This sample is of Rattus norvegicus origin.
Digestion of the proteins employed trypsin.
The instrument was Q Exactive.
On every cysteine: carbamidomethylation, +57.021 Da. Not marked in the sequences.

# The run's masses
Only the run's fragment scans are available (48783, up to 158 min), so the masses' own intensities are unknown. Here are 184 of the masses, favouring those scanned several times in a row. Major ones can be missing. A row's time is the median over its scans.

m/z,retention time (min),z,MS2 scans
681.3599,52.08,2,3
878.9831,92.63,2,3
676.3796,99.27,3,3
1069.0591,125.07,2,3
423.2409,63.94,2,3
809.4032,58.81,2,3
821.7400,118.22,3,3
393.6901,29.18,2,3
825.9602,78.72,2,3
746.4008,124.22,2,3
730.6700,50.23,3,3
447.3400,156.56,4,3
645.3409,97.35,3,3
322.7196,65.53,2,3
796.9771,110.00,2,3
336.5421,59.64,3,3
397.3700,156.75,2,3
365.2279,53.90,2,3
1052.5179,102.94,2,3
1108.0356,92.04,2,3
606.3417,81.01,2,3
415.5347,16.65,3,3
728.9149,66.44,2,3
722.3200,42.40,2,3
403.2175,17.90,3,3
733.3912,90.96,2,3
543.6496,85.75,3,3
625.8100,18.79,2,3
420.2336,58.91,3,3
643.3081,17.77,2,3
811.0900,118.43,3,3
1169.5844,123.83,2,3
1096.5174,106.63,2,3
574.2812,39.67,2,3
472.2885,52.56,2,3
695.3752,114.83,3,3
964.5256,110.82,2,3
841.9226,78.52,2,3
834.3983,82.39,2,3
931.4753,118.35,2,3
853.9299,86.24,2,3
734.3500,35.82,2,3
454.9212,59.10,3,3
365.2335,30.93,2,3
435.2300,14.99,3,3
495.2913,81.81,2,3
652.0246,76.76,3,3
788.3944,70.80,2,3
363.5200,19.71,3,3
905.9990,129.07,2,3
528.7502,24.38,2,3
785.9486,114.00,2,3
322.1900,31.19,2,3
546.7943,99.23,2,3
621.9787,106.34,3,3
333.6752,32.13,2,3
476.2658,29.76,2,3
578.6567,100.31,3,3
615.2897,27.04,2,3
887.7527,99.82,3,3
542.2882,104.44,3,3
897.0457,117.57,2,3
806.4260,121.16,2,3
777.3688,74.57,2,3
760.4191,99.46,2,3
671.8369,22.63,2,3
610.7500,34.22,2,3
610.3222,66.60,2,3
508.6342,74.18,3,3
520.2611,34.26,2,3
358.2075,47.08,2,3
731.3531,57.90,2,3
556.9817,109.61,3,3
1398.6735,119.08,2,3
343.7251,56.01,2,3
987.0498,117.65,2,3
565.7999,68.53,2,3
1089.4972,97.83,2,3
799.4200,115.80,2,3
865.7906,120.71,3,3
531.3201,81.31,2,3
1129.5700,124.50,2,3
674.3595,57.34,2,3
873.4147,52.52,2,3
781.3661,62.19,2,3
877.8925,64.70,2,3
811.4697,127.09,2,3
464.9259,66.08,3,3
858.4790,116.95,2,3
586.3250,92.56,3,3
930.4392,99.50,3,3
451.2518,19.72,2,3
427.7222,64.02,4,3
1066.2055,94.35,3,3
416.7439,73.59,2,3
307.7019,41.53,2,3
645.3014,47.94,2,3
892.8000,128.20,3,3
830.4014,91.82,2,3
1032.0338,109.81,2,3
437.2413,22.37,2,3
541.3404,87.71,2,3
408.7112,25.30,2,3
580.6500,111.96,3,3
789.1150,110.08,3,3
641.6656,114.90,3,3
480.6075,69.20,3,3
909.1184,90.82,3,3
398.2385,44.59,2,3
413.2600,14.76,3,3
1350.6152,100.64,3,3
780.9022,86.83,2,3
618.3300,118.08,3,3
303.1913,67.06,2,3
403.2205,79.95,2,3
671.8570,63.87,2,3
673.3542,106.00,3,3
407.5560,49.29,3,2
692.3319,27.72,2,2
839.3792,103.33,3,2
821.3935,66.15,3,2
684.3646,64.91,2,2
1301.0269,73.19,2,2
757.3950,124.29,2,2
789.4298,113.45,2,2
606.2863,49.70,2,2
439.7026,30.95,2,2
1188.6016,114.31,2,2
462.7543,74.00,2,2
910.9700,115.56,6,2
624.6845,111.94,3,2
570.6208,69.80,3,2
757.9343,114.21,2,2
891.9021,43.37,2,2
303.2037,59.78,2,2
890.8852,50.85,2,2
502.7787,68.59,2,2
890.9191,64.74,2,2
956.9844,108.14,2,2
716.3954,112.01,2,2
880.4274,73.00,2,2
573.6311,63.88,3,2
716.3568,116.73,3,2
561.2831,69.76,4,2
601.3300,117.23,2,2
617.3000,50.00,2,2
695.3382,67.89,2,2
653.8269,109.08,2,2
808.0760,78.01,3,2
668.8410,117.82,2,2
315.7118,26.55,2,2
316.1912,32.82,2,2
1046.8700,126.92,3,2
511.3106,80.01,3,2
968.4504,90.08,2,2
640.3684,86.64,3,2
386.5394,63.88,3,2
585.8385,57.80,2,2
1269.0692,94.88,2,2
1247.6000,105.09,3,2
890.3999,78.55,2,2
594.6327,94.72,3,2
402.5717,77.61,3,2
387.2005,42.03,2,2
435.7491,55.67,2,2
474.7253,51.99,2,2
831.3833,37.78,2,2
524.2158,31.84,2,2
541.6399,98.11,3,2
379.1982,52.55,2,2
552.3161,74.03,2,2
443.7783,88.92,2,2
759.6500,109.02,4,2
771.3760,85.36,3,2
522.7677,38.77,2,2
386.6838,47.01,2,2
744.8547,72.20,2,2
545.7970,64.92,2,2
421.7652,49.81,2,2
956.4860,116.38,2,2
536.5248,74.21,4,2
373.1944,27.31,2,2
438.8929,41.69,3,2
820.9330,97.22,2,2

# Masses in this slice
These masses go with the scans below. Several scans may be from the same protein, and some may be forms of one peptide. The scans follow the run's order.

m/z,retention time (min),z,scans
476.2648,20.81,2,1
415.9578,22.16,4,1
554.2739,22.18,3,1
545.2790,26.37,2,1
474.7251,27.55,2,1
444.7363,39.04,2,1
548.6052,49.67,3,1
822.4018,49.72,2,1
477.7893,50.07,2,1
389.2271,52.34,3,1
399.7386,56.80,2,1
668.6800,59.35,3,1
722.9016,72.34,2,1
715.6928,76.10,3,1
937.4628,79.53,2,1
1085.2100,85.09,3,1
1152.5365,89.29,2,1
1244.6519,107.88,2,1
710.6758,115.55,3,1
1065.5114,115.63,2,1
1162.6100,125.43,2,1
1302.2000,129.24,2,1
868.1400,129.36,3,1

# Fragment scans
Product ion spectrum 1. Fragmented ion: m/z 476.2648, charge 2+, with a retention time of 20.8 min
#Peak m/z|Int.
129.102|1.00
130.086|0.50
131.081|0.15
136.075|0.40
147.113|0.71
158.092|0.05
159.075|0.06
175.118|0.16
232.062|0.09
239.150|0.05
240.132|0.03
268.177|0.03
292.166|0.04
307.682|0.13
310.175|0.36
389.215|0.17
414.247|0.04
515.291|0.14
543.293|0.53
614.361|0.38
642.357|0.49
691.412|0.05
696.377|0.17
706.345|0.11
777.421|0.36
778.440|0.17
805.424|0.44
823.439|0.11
First choice: RKEEVYK
Posterior probability: 0.90
Peak assignments:
ion	m/z
y(1)	147.11
y(2)	310.18
b(3)	414.25
b(4)	543.29
b(5)	642.36
b(6)	805.42
y(1)-18	129.10
y(1)-17	130.09
y(2)-18	292.17
y(6)-18	777.42
y(6)-18^2+	389.22
b(2)-17	268.18
a(4)	515.29
a(5)	614.36
imm(Y)	136.08

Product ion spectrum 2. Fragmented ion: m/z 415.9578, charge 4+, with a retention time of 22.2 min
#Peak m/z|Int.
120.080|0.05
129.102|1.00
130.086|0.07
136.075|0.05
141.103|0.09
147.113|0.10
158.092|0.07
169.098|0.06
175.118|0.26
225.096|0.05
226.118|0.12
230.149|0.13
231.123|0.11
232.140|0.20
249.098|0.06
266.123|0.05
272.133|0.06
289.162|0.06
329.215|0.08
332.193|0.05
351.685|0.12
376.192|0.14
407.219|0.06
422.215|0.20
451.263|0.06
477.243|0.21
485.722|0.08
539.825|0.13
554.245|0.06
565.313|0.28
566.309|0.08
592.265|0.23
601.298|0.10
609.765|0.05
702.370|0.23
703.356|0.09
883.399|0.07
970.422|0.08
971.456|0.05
First choice: TKVPQHSGPHDTSGGR
Posterior probability: 0.99
Peak assignments:
ion	m/z
y(1)	175.12
y(2)	232.14
y(3)	289.16
y(4)	376.19
y(5)	477.24
y(6)	592.27
y(9)	883.40
y(10)	970.42
y(10)^2+	485.72
y(11)^2+	554.25
b(2)	230.15
b(3)	329.22
y(1)-17	158.09
y(3)-17	272.13
y(12)-17^2+	609.77

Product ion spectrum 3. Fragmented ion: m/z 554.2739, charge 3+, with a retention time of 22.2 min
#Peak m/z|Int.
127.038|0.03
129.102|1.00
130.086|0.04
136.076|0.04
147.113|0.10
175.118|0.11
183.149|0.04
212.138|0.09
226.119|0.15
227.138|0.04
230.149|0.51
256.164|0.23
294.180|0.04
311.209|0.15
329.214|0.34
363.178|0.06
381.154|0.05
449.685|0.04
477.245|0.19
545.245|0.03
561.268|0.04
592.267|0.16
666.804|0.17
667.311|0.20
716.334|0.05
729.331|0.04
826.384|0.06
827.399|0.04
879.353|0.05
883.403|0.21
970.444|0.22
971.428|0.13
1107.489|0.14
The same neutral mass as scan 2, in a different charge state and at about the same time. Shared peaks include scan 2's b(2), b(3), y(1), y(5), y(6), y(9) and y(10).
First choice: TKVPQHSGPHDTSGGR
Posterior probability: 0.99
Peak assignments:
ion	m/z
y(1)	175.12
y(5)	477.25
y(6)	592.27
y(7)	729.33
y(8)	826.38
y(9)	883.40
y(10)	970.44
y(11)	1107.49
y(13)^2+	666.80
y(14)^2+	716.33
b(2)	230.15
b(3)	329.21
y(11)-18^2+	545.25
b(2)-18	212.14
b(3)-18	311.21
internal PQ	226.12
internal PQH	363.18
y(13)^2+ isotope	667.31

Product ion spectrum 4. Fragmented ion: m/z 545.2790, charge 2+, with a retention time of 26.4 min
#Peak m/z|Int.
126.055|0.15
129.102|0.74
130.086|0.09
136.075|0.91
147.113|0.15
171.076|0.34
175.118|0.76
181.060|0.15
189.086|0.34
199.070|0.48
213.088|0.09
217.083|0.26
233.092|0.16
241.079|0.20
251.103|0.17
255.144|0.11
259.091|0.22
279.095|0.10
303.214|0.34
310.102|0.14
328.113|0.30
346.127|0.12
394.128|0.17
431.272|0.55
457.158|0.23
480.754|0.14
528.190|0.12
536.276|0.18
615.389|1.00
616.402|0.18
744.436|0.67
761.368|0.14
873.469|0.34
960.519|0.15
First choice: ESEEALQKR
Posterior probability: 0.99
Peak assignments:
ion	m/z
y(1)	175.12
y(2)	303.21
y(3)	431.27
y(5)	615.39
y(6)	744.44
y(7)	873.47
y(8)	960.52
y(8)^2+	480.75
b(2)	217.08
b(3)	346.13
b(2)-18	199.07
b(3)-18	328.11
b(4)-18	457.16
b(5)-18	528.19
a(2)	189.09
prec-18^2+	536.28
internal EE-18	241.08
internal EE	259.09

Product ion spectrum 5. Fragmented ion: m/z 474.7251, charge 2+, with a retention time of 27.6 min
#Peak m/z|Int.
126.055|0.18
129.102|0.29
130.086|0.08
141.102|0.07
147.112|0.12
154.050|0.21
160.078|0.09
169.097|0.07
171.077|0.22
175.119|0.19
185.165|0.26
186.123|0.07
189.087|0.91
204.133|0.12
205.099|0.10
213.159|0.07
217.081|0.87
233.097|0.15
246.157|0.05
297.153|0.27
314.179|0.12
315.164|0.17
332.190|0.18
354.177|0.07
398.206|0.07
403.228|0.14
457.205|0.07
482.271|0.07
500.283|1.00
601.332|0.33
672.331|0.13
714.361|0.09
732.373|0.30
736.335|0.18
First choice: SEMTPAQGK
Posterior probability: 0.99
Peak assignments:
ion	m/z
y(1)	147.11
y(2)	204.13
y(3)	332.19
y(4)	403.23
y(5)	500.28
y(6)	601.33
y(7)	732.37
b(2)	217.08
y(1)-18	129.10
y(1)-17	130.09
y(2)-18	186.12
y(3)-18	314.18
y(3)-17	315.16
y(7)-18	714.36
a(2)	189.09
internal PA-28	141.10
internal PA	169.10
internal MT-28	205.10
internal MT	233.10
internal PAQ	297.15
internal PAQG	354.18

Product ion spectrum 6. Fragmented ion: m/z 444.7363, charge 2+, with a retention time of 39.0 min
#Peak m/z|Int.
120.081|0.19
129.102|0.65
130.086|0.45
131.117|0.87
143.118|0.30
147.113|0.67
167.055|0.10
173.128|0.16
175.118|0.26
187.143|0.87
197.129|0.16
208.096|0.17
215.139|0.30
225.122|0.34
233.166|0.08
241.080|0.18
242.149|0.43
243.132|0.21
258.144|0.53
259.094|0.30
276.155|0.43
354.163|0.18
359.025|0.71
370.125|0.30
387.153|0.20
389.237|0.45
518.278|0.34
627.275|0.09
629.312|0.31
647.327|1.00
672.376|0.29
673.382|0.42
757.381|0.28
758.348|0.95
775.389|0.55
First choice: LQEELEK
Posterior probability: 0.99
Peak assignments:
ion	m/z
y(1)	147.11
y(2)	276.16
y(3)	389.24
y(4)	518.28
y(5)	647.33
y(6)	775.39
b(2)	242.15
y(1)-18	129.10
y(1)-17	130.09
y(2)-18	258.14
y(5)-18	629.31
y(6)-18	757.38
y(6)-17	758.35
b(2)-17	225.12
b(3)-17	354.16
internal EL-28	215.14
internal EE-18	241.08
internal EL	243.13
internal EE	259.09

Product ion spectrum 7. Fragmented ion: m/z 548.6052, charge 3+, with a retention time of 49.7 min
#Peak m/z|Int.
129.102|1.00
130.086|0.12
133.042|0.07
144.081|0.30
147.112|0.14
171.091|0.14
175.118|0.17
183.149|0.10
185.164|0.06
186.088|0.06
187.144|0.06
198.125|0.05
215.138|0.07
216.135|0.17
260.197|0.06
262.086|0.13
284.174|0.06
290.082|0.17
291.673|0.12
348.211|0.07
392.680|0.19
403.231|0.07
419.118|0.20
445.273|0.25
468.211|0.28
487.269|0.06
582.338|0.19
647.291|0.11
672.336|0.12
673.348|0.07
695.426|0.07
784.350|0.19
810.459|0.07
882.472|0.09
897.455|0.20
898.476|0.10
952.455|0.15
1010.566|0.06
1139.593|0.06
First choice: SKCEELSDLHGQLK
Posterior probability: 0.99
Peak assignments:
ion	m/z
y(1)	147.11
y(2)	260.20
y(4)	445.27
y(5)	582.34
y(5)^2+	291.67
y(6)	695.43
y(6)^2+	348.21
y(7)	810.46
y(9)	1010.57
y(10)	1139.59
b(2)	216.14
y(1)-18	129.10
y(1)-17	130.09
b(2)-18	198.13
imm(C(cam))	133.04

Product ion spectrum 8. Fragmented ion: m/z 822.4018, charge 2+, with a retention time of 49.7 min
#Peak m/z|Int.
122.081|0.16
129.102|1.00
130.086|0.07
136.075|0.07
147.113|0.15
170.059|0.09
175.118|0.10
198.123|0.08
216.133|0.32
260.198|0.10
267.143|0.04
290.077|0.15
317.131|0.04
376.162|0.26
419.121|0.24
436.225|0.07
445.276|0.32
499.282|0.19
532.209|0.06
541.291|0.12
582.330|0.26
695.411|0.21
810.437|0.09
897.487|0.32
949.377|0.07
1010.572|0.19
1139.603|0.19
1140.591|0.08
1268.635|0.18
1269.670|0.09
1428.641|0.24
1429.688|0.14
The same neutral mass as scan 7, in a different charge state and at about the same time. Shared peaks include that scan's b(2), y(1), y(2), y(4), y(5), y(6), y(9) and y(10).
First choice: SKCEELSDLHGQLK
Posterior probability: 0.99
Peak assignments:
ion	m/z
y(1)	147.11
y(2)	260.20
y(4)	445.28
y(5)	582.33
y(6)	695.41
y(7)	810.44
y(8)	897.49
y(9)	1010.57
y(10)	1139.60
y(11)	1268.64
y(12)	1428.64
b(2)	216.13
b(3)	376.16
b(8)	949.38
y(1)-18	129.10
y(1)-17	130.09
b(2)-18	198.12
internal CE	290.08
internal CEE	419.12
internal LHGQ	436.23

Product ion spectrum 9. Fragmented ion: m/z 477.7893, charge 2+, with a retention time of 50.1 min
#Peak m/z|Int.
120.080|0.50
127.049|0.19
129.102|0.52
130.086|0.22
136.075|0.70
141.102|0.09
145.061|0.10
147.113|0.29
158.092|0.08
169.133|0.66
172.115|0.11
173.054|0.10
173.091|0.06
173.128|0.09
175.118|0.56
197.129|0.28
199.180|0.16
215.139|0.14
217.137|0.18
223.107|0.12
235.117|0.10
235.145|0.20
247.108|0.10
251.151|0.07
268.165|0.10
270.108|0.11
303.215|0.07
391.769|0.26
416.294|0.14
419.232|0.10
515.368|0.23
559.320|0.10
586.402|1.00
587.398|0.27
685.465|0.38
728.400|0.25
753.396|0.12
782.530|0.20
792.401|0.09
First choice: GDPVAVLKR
Posterior probability: 0.99
Peak assignments:
ion	m/z
y(1)	175.12
y(2)	303.22
y(3)	416.29
y(4)	515.37
y(5)	586.40
y(6)	685.47
y(7)	782.53
y(7)^2+	391.77
b(2)	173.05
b(3)	270.11
y(1)-17	158.09
a(2)	145.06
internal PVA	268.17

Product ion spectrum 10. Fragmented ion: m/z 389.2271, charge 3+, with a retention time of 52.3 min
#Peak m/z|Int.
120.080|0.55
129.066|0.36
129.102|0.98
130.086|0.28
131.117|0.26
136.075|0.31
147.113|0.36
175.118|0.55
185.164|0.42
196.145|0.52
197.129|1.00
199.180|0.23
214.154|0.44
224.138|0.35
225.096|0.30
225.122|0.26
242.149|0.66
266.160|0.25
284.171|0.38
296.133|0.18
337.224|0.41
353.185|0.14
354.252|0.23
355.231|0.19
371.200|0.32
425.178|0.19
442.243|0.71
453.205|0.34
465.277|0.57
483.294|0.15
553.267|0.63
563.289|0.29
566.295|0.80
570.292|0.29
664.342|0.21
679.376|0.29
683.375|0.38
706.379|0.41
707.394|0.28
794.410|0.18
First choice: QILQLQASHK
Posterior probability: 0.99
Peak assignments:
ion	m/z
y(1)	147.11
y(2)	284.17
y(3)	371.20
y(4)	442.24
y(5)	570.29
y(6)	683.38
b(2)	242.15
b(3)	355.23
b(4)	483.29
y(1)-18	129.10
y(1)-17	130.09
y(2)-18	266.16
y(5)-17	553.27
y(7)-17	794.41
b(2)-18	224.14
b(2)-17	225.12
b(3)-18	337.22
b(4)-18	465.28
a(2)	214.15
internal SH	225.10
internal ASH	296.13

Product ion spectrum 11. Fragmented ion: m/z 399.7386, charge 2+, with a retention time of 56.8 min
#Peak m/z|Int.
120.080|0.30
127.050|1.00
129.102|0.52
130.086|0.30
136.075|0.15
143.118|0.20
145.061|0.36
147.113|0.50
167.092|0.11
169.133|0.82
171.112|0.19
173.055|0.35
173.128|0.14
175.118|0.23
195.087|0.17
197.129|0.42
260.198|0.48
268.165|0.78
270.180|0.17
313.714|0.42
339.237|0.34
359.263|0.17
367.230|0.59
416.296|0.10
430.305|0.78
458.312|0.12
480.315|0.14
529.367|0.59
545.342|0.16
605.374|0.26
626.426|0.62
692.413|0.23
Relative to scan 9, the neutral mass is about 156.10 Da lighter. Recurring here: scan 9's b(2). Shifted by that mass: that scan's y(2) to 147.11 (y(1) here), y(3) to 260.20 (y(2) here), y(4) to 359.26 (y(3) here), y(5) to 430.31 (y(4) here), y(6) to 529.37 (y(5) here).
First choice: GDPVAVLK
Posterior probability: 0.99
Peak assignments:
ion	m/z
y(1)	147.11
y(2)	260.20
y(3)	359.26
y(4)	430.31
y(5)	529.37
y(6)	626.43
y(6)^2+	313.71
b(2)	173.06
y(1)-18	129.10
y(1)-17	130.09
a(2)	145.06
internal PVA	268.17
internal VAV	270.18
internal PVAV	367.23
internal PVAVL	480.32

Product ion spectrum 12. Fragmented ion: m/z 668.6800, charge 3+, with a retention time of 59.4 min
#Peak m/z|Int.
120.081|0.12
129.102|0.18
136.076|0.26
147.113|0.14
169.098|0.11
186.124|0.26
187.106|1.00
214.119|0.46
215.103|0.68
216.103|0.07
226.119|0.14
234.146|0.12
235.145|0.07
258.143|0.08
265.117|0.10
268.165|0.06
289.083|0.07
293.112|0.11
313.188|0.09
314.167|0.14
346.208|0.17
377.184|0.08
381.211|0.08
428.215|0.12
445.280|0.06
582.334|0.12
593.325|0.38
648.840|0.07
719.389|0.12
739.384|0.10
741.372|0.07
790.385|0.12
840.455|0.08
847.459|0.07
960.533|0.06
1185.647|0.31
First choice: DVVNVYEPQLQHHVAQK
Posterior probability: 0.99
Peak assignments:
ion	m/z
y(1)	147.11
y(3)	346.21
y(4)	445.28
y(5)	582.33
y(6)	719.39
y(7)	847.46
y(8)	960.53
y(10)	1185.65
y(10)^2+	593.33
y(12)^2+	739.38
b(2)	215.10
b(3)	314.17
b(4)	428.22
y(1)-18	129.10
y(2)-17	258.14
y(11)-18^2+	648.84
a(2)	187.11
internal VN-28	186.12
internal VN	214.12
internal PQ	226.12
internal YE-28	265.12
internal YE	293.11
internal VVN	313.19
internal NVY	377.18
imm(Y)	136.08

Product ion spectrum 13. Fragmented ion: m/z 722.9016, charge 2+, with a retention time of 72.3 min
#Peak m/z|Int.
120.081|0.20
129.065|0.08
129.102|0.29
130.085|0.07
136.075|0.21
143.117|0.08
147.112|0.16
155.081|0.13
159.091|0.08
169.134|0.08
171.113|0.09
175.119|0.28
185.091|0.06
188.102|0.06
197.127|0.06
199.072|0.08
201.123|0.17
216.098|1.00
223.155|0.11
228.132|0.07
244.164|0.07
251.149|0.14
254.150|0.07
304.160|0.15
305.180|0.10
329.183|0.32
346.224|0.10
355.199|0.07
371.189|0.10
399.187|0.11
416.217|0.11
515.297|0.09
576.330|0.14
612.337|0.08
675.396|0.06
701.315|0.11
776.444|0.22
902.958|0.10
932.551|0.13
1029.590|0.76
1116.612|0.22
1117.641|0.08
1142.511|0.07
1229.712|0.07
First choice: TNLSPGVTVSALSAK
Posterior probability: 0.99
Peak assignments:
ion	m/z
y(1)	147.11
y(3)	305.18
y(6)	576.33
y(7)	675.40
y(8)	776.44
y(10)	932.55
y(11)	1029.59
y(11)^2+	515.30
y(12)	1116.61
y(13)	1229.71
b(2)	216.10
b(3)	329.18
b(4)	416.22
y(1)-18	129.10
y(1)-17	130.09
y(2)-17	201.12
b(2)-17	199.07
b(4)-17	399.19
a(2)	188.10
internal PG	155.08
internal SP	185.09
internal NL	228.13
internal PGV	254.15

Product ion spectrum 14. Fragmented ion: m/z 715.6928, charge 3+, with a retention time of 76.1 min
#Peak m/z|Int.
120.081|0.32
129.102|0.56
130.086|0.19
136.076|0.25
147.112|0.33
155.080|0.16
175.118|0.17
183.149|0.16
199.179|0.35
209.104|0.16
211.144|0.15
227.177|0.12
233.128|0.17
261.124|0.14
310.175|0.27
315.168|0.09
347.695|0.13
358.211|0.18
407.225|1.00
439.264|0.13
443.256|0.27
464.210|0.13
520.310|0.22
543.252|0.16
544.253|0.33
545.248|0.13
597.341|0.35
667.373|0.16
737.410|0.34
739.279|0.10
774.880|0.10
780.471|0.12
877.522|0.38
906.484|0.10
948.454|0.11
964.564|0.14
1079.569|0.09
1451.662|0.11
First choice: KKGEPGPPDCDSPLFLPYK
Posterior probability: 0.99
Peak assignments:
ion	m/z
y(1)	147.11
y(2)	310.18
y(3)	407.23
y(4)	520.31
y(5)	667.37
y(6)	780.47
y(7)	877.52
y(7)^2+	439.26
y(8)	964.56
y(9)	1079.57
y(12)	1451.66
y(13)^2+	774.88
b(2)^2+	129.10
b(4)	443.26
b(6)	597.34
b(7)^2+	347.70
b(9)	906.48
y(1)-17	130.09
internal PG	155.08
internal PL-28	183.15
internal PL	211.14
internal PY-28	233.13
internal PY	261.12
internal PLF	358.21
internal PGPPD	464.21
imm(F)	120.08
imm(Y)	136.08

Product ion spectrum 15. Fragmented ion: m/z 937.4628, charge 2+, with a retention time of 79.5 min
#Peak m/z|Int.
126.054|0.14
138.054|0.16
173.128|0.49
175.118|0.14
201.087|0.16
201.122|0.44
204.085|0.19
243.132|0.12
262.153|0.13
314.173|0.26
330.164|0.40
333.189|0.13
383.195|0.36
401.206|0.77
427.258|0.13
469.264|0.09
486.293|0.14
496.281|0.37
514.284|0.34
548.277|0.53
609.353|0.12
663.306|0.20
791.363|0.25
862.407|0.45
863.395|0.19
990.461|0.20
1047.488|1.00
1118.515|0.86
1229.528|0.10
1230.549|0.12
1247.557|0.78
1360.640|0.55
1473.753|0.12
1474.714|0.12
First choice: SIEALLEAGQAQDSQASR
Posterior probability: 0.99
Peak assignments:
ion	m/z
y(1)	175.12
y(2)	262.15
y(3)	333.19
y(5)	548.28
y(6)	663.31
y(7)	791.36
y(8)	862.41
y(9)	990.46
y(10)	1047.49
y(11)	1118.52
y(12)	1247.56
y(13)	1360.64
y(14)	1473.75
b(2)	201.12
b(3)	330.16
b(4)	401.21
b(5)	514.28
y(12)-18	1229.53
y(12)-17	1230.55
b(4)-18	383.20
b(5)-18	496.28
b(6)-18	609.35
a(2)	173.13
a(5)	486.29
internal EA	201.09
internal IE	243.13
internal IEA	314.17
internal IEAL	427.26

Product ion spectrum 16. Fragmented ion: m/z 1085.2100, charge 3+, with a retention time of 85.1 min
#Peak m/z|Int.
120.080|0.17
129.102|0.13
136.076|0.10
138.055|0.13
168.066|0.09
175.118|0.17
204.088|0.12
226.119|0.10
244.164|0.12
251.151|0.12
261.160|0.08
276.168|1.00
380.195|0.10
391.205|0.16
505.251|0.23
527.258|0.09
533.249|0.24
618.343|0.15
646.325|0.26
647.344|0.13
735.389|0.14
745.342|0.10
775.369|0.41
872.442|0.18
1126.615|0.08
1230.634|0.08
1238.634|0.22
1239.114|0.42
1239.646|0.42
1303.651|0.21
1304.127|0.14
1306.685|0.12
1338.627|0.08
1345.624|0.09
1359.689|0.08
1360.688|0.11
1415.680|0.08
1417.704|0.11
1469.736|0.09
First choice: FTFHLEPQVQAAQVADIPAASQRPEQDTR picked at isotope +3
Posterior probability: 0.35
Next best: FTFHLEPQVQAAQVADIPAASQ(deam)RPEQDTR picked at isotope +2 0.15; FTFHLEPQVQAAQ(deam)VADIPAASQRPEQDTR picked at isotope +2 0.10; FTFHLEPQVQ(deam)AAQVADIPAASQRPEQDTR picked at isotope +2 0.10; other 0.30
Either deamidation, or the instrument picked a heavier isotope.
Peak assignments (top candidate):
ion	m/z
y(1)	175.12
y(2)	276.17
y(6)	745.34
y(23)^2+	1238.63
y(25)^2+	1359.69
b(4)	533.25
b(5)	646.33
b(6)	775.37
b(7)	872.44
y(12)-17	1338.63
a(4)	505.25
internal PQ	226.12
internal HL	251.15
internal FHLE	527.26
imm(F)	120.08

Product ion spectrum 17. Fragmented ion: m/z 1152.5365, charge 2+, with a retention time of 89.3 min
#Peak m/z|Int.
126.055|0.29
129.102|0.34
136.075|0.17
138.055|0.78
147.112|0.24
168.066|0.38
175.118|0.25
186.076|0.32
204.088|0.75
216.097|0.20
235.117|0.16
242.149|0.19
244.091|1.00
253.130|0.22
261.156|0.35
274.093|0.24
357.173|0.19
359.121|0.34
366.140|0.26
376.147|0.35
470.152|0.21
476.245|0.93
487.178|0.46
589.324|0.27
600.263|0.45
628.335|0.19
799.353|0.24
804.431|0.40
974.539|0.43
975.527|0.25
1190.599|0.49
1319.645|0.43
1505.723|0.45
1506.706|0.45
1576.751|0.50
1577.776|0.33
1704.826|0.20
First choice: DQDQLQAWESEGLSQISQNK
Posterior probability: 0.99
Peak assignments:
ion	m/z
y(1)	147.11
y(2)	261.16
y(4)	476.25
y(5)	589.32
y(7)	804.43
y(9)	974.54
y(11)	1190.60
y(12)	1319.65
y(13)	1505.72
y(14)	1576.75
y(15)	1704.83
b(2)	244.09
b(3)	359.12
b(4)	487.18
b(5)	600.26
b(7)	799.35
y(1)-18	129.10
b(4)-17	470.15
a(2)	216.10
internal QL	242.15

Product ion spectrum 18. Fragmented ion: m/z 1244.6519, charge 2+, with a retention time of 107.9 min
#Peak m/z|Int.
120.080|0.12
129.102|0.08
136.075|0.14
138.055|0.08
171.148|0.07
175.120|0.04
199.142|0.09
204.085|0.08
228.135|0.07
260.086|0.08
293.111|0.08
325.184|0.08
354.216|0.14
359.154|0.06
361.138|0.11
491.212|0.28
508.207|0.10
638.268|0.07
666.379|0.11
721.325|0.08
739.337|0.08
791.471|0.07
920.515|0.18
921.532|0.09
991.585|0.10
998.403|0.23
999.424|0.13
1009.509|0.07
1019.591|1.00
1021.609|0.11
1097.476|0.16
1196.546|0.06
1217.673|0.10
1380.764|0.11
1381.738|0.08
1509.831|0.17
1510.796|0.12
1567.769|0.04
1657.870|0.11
First choice: KGPAPLNLEVPTYEFTSGDVVVVG
Posterior probability: 0.90
Peak assignments:
ion	m/z
b(4)	354.22
b(8)	791.47
b(9)	920.52
b(10)	1019.59
b(12)	1217.67
b(13)	1380.76
internal SGD	260.09
internal PLN	325.18
internal SGDV	359.15
internal PTYE	491.21
internal PLNLEV	666.38
imm(F)	120.08
imm(Y)	136.08

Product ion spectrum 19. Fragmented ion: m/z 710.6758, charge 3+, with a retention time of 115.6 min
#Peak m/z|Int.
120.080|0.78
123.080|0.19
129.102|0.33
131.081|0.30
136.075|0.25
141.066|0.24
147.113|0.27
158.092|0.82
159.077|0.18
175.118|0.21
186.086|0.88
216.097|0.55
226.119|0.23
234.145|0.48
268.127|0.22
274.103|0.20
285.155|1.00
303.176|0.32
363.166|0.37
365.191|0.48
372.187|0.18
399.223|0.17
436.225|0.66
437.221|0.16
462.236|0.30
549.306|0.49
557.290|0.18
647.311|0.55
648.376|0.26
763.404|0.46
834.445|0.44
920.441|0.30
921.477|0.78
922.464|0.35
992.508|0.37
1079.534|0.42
First choice: NAVSQFVSSMSASADVLAMSK
Posterior probability: 0.99
Peak assignments:
ion	m/z
y(1)	147.11
y(2)	234.15
y(3)	365.19
y(4)	436.23
y(5)	549.31
y(6)	648.38
y(7)	763.40
y(8)	834.45
y(9)	921.48
y(10)	992.51
y(11)	1079.53
b(2)	186.09
b(3)	285.16
b(4)	372.19
b(6)	647.31
b(9)	920.44
y(1)-18	129.10
b(3)-17	268.13
a(2)	158.09
internal SA-28	131.08
internal SA-18	141.07
internal SA	159.08
internal SQ	216.10
internal SAD	274.10
internal SQF	363.17
internal ADVL	399.22
internal VSQF	462.24
imm(F)	120.08

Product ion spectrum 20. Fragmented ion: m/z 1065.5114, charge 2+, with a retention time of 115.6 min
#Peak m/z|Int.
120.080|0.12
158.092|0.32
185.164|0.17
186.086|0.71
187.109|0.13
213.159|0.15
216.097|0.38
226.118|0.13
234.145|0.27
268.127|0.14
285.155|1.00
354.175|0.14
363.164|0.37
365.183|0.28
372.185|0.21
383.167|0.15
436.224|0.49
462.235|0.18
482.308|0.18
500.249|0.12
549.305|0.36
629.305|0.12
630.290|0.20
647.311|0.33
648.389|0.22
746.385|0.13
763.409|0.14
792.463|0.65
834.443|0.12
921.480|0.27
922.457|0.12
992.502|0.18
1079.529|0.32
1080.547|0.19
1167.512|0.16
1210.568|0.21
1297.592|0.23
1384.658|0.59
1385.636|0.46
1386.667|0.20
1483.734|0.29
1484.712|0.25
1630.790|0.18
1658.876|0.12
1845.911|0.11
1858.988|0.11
The same neutral mass as scan 19, at another charge and at about the same time. Recurring here: that scan's y(3), y(4), y(5), y(7), y(8), y(9), y(10) and y(11).
First choice: NAVSQFVSSMSASADVLAMSK
Posterior probability: 0.99
Peak assignments:
ion	m/z
y(2)	234.15
y(3)	365.18
y(4)	436.22
y(5)	549.31
y(7)	763.41
y(8)	834.44
y(9)	921.48
y(10)	992.50
y(11)	1079.53
y(12)	1210.57
y(13)	1297.59
y(14)	1384.66
y(15)	1483.73
y(16)	1630.79
b(2)	186.09
b(3)	285.16
b(4)	372.19
b(5)	500.25
b(6)	647.31
b(7)	746.39
b(3)-17	268.13
b(4)-18	354.18
b(6)-18	629.31
b(6)-17	630.29
a(2)	158.09
internal VL-28	185.16
internal VS	187.11
internal VL	213.16
internal SQ	216.10
internal SQF	363.16
internal VSQF	462.24
imm(F)	120.08

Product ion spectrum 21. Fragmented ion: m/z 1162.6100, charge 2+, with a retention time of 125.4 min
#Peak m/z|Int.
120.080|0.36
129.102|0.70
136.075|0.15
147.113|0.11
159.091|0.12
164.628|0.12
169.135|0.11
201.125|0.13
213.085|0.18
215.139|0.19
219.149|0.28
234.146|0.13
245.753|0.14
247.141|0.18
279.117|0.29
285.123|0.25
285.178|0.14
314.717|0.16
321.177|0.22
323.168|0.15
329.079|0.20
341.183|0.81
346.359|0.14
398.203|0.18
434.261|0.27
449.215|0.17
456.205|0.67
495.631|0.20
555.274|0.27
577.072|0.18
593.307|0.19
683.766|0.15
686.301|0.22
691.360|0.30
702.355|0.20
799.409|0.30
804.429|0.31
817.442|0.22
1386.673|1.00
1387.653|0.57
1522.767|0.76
First choice: VFPDKDVMLNAAFALAADISSK picked at isotope +1
Posterior probability: 0.85
Next best: other 0.15
Peak assignments:
ion	m/z
y(1)	147.11
y(2)	234.15
y(3)	321.18
y(4)	434.26
y(7)	691.36
y(15)	1522.77
b(2)	247.14
b(6)	702.36
y(1)-18	129.10
a(2)	219.15
internal PDK	341.18
internal PDKD	456.21
internal PDKDV	555.27
imm(F)	120.08

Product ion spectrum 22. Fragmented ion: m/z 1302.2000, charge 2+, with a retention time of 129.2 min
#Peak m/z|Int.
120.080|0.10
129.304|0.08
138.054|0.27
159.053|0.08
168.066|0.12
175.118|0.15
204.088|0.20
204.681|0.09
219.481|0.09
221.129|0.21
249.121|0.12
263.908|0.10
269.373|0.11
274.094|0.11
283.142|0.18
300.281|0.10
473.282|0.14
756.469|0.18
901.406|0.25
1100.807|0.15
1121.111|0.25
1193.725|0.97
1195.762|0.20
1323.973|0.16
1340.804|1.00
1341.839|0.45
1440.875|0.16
First choice: TFIPGQGNNAYVFPGVALGIIAGGIR picked at isotope +1
Posterior probability: 0.60
Next best: TFIPGQGNN(deam)AYVFPGVALGIIAGGIR 0.15; TFIPGQGN(deam)NAYVFPGVALGIIAGGIR 0.10; other 0.15
Either deamidation, or the instrument picked a heavier isotope.
Peak assignments (top candidate):
ion	m/z
y(1)	175.12
y(5)	473.28
y(8)	756.47
y(13)	1193.73
y(14)	1340.80
y(23)^2+	1121.11
b(2)	249.12
a(2)	221.13
imm(F)	120.08

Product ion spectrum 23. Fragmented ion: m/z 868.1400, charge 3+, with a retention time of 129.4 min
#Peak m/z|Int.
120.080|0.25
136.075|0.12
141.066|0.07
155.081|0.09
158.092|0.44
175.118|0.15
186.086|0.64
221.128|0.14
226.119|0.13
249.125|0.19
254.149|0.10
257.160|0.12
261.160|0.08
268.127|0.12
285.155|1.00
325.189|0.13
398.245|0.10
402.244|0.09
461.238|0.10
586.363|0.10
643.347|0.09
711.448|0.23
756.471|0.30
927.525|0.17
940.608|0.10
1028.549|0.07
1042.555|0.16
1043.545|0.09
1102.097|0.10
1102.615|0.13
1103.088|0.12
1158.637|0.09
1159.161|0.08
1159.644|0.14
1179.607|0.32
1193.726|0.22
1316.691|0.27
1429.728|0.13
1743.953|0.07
First choice: TFIPGQGNNAYVFPGVALGIIAGGIR
Posterior probability: 0.90
Peak assignments:
ion	m/z
y(1)	175.12
y(4)	402.24
y(6)	586.36
y(8)	756.47
y(10)	940.61
y(13)	1193.73
b(2)	249.13
y(1)-17	158.09
a(2)	221.13
internal AGG	186.09
internal PGV	254.15
imm(F)	120.08
imm(Y)	136.08

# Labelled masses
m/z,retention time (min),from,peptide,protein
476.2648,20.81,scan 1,RKEEVYK,Ccdc22
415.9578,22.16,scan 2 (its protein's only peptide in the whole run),TKVPQHSGPHDTSGGR,Ctdp1 (rests on one peptide)
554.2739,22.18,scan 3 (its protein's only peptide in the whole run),TKVPQHSGPHDTSGGR,Ctdp1 (rests on one peptide)
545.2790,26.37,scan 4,ESEEALQKR,Rrbp1
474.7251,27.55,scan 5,SEMTPAQGK,Rrbp1
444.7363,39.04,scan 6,LQEELEK,Rrbp1
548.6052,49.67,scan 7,SKCEELSDLHGQLK,Rrbp1
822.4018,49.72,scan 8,SKCEELSDLHGQLK,Rrbp1
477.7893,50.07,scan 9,GDPVAVLKR,Rrbp1
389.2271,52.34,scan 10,QILQLQASHK,Rrbp1
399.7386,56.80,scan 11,GDPVAVLK,Rrbp1
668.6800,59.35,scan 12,DVVNVYEPQLQHHVAQK,Uap1
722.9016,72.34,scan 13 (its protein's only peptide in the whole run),TNLSPGVTVSALSAK,Mavs (rests on one peptide)
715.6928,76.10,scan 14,KKGEPGPPDCDSPLFLPYK,Rrbp1
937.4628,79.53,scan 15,SIEALLEAGQAQDSQASR,Rrbp1
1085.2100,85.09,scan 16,FTFHLEPQVQAAQVADIPAASQRPEQDTR picked at isotope +3 (only a guess),"Ccdc22, if the peptide is right"
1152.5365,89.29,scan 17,DQDQLQAWESEGLSQISQNK,Uap1
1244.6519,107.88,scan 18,KGPAPLNLEVPTYEFTSGDVVVVG,Uqcrfs1
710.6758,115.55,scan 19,NAVSQFVSSMSASADVLAMSK,Uqcrfs1
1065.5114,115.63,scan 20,NAVSQFVSSMSASADVLAMSK,Uqcrfs1
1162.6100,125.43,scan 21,VFPDKDVMLNAAFALAADISSK picked at isotope +1,Ech1
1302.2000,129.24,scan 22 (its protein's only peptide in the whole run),TFIPGQGNNAYVFPGVALGIIAGGIR picked at isotope +1 (uncertain),Me3 (rests on one peptide)
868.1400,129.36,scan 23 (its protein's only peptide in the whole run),TFIPGQGNNAYVFPGVALGIIAGGIR,Me3 (rests on one peptide)

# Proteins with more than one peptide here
- Scans 4, 5, 6, 7, 8, 9, 10, 11, 14 and 15: 9 peptides of Ribosome-binding protein 1 (Rrbp1, F1M853). These scans cover residues 652-660, 683-701, 742-750, 915-933, 981-994, 1009-1026 and 1368-1374 of its 1453 residues.
- Scans 12 and 17: 2 peptides of UDP-N-acetylglucosamine pyrophosphorylase 1 (Uap1, D3ZF39). These scans cover residues 83-102 and 340-356 of its 522 residues.
- Scans 18, 19 and 20: 2 peptides of Cytochrome b-c1 complex subunit Rieske, mitochondrial (Uqcrfs1, P20788). These scans cover residues 131-151 and 251-274 of its 274 residues.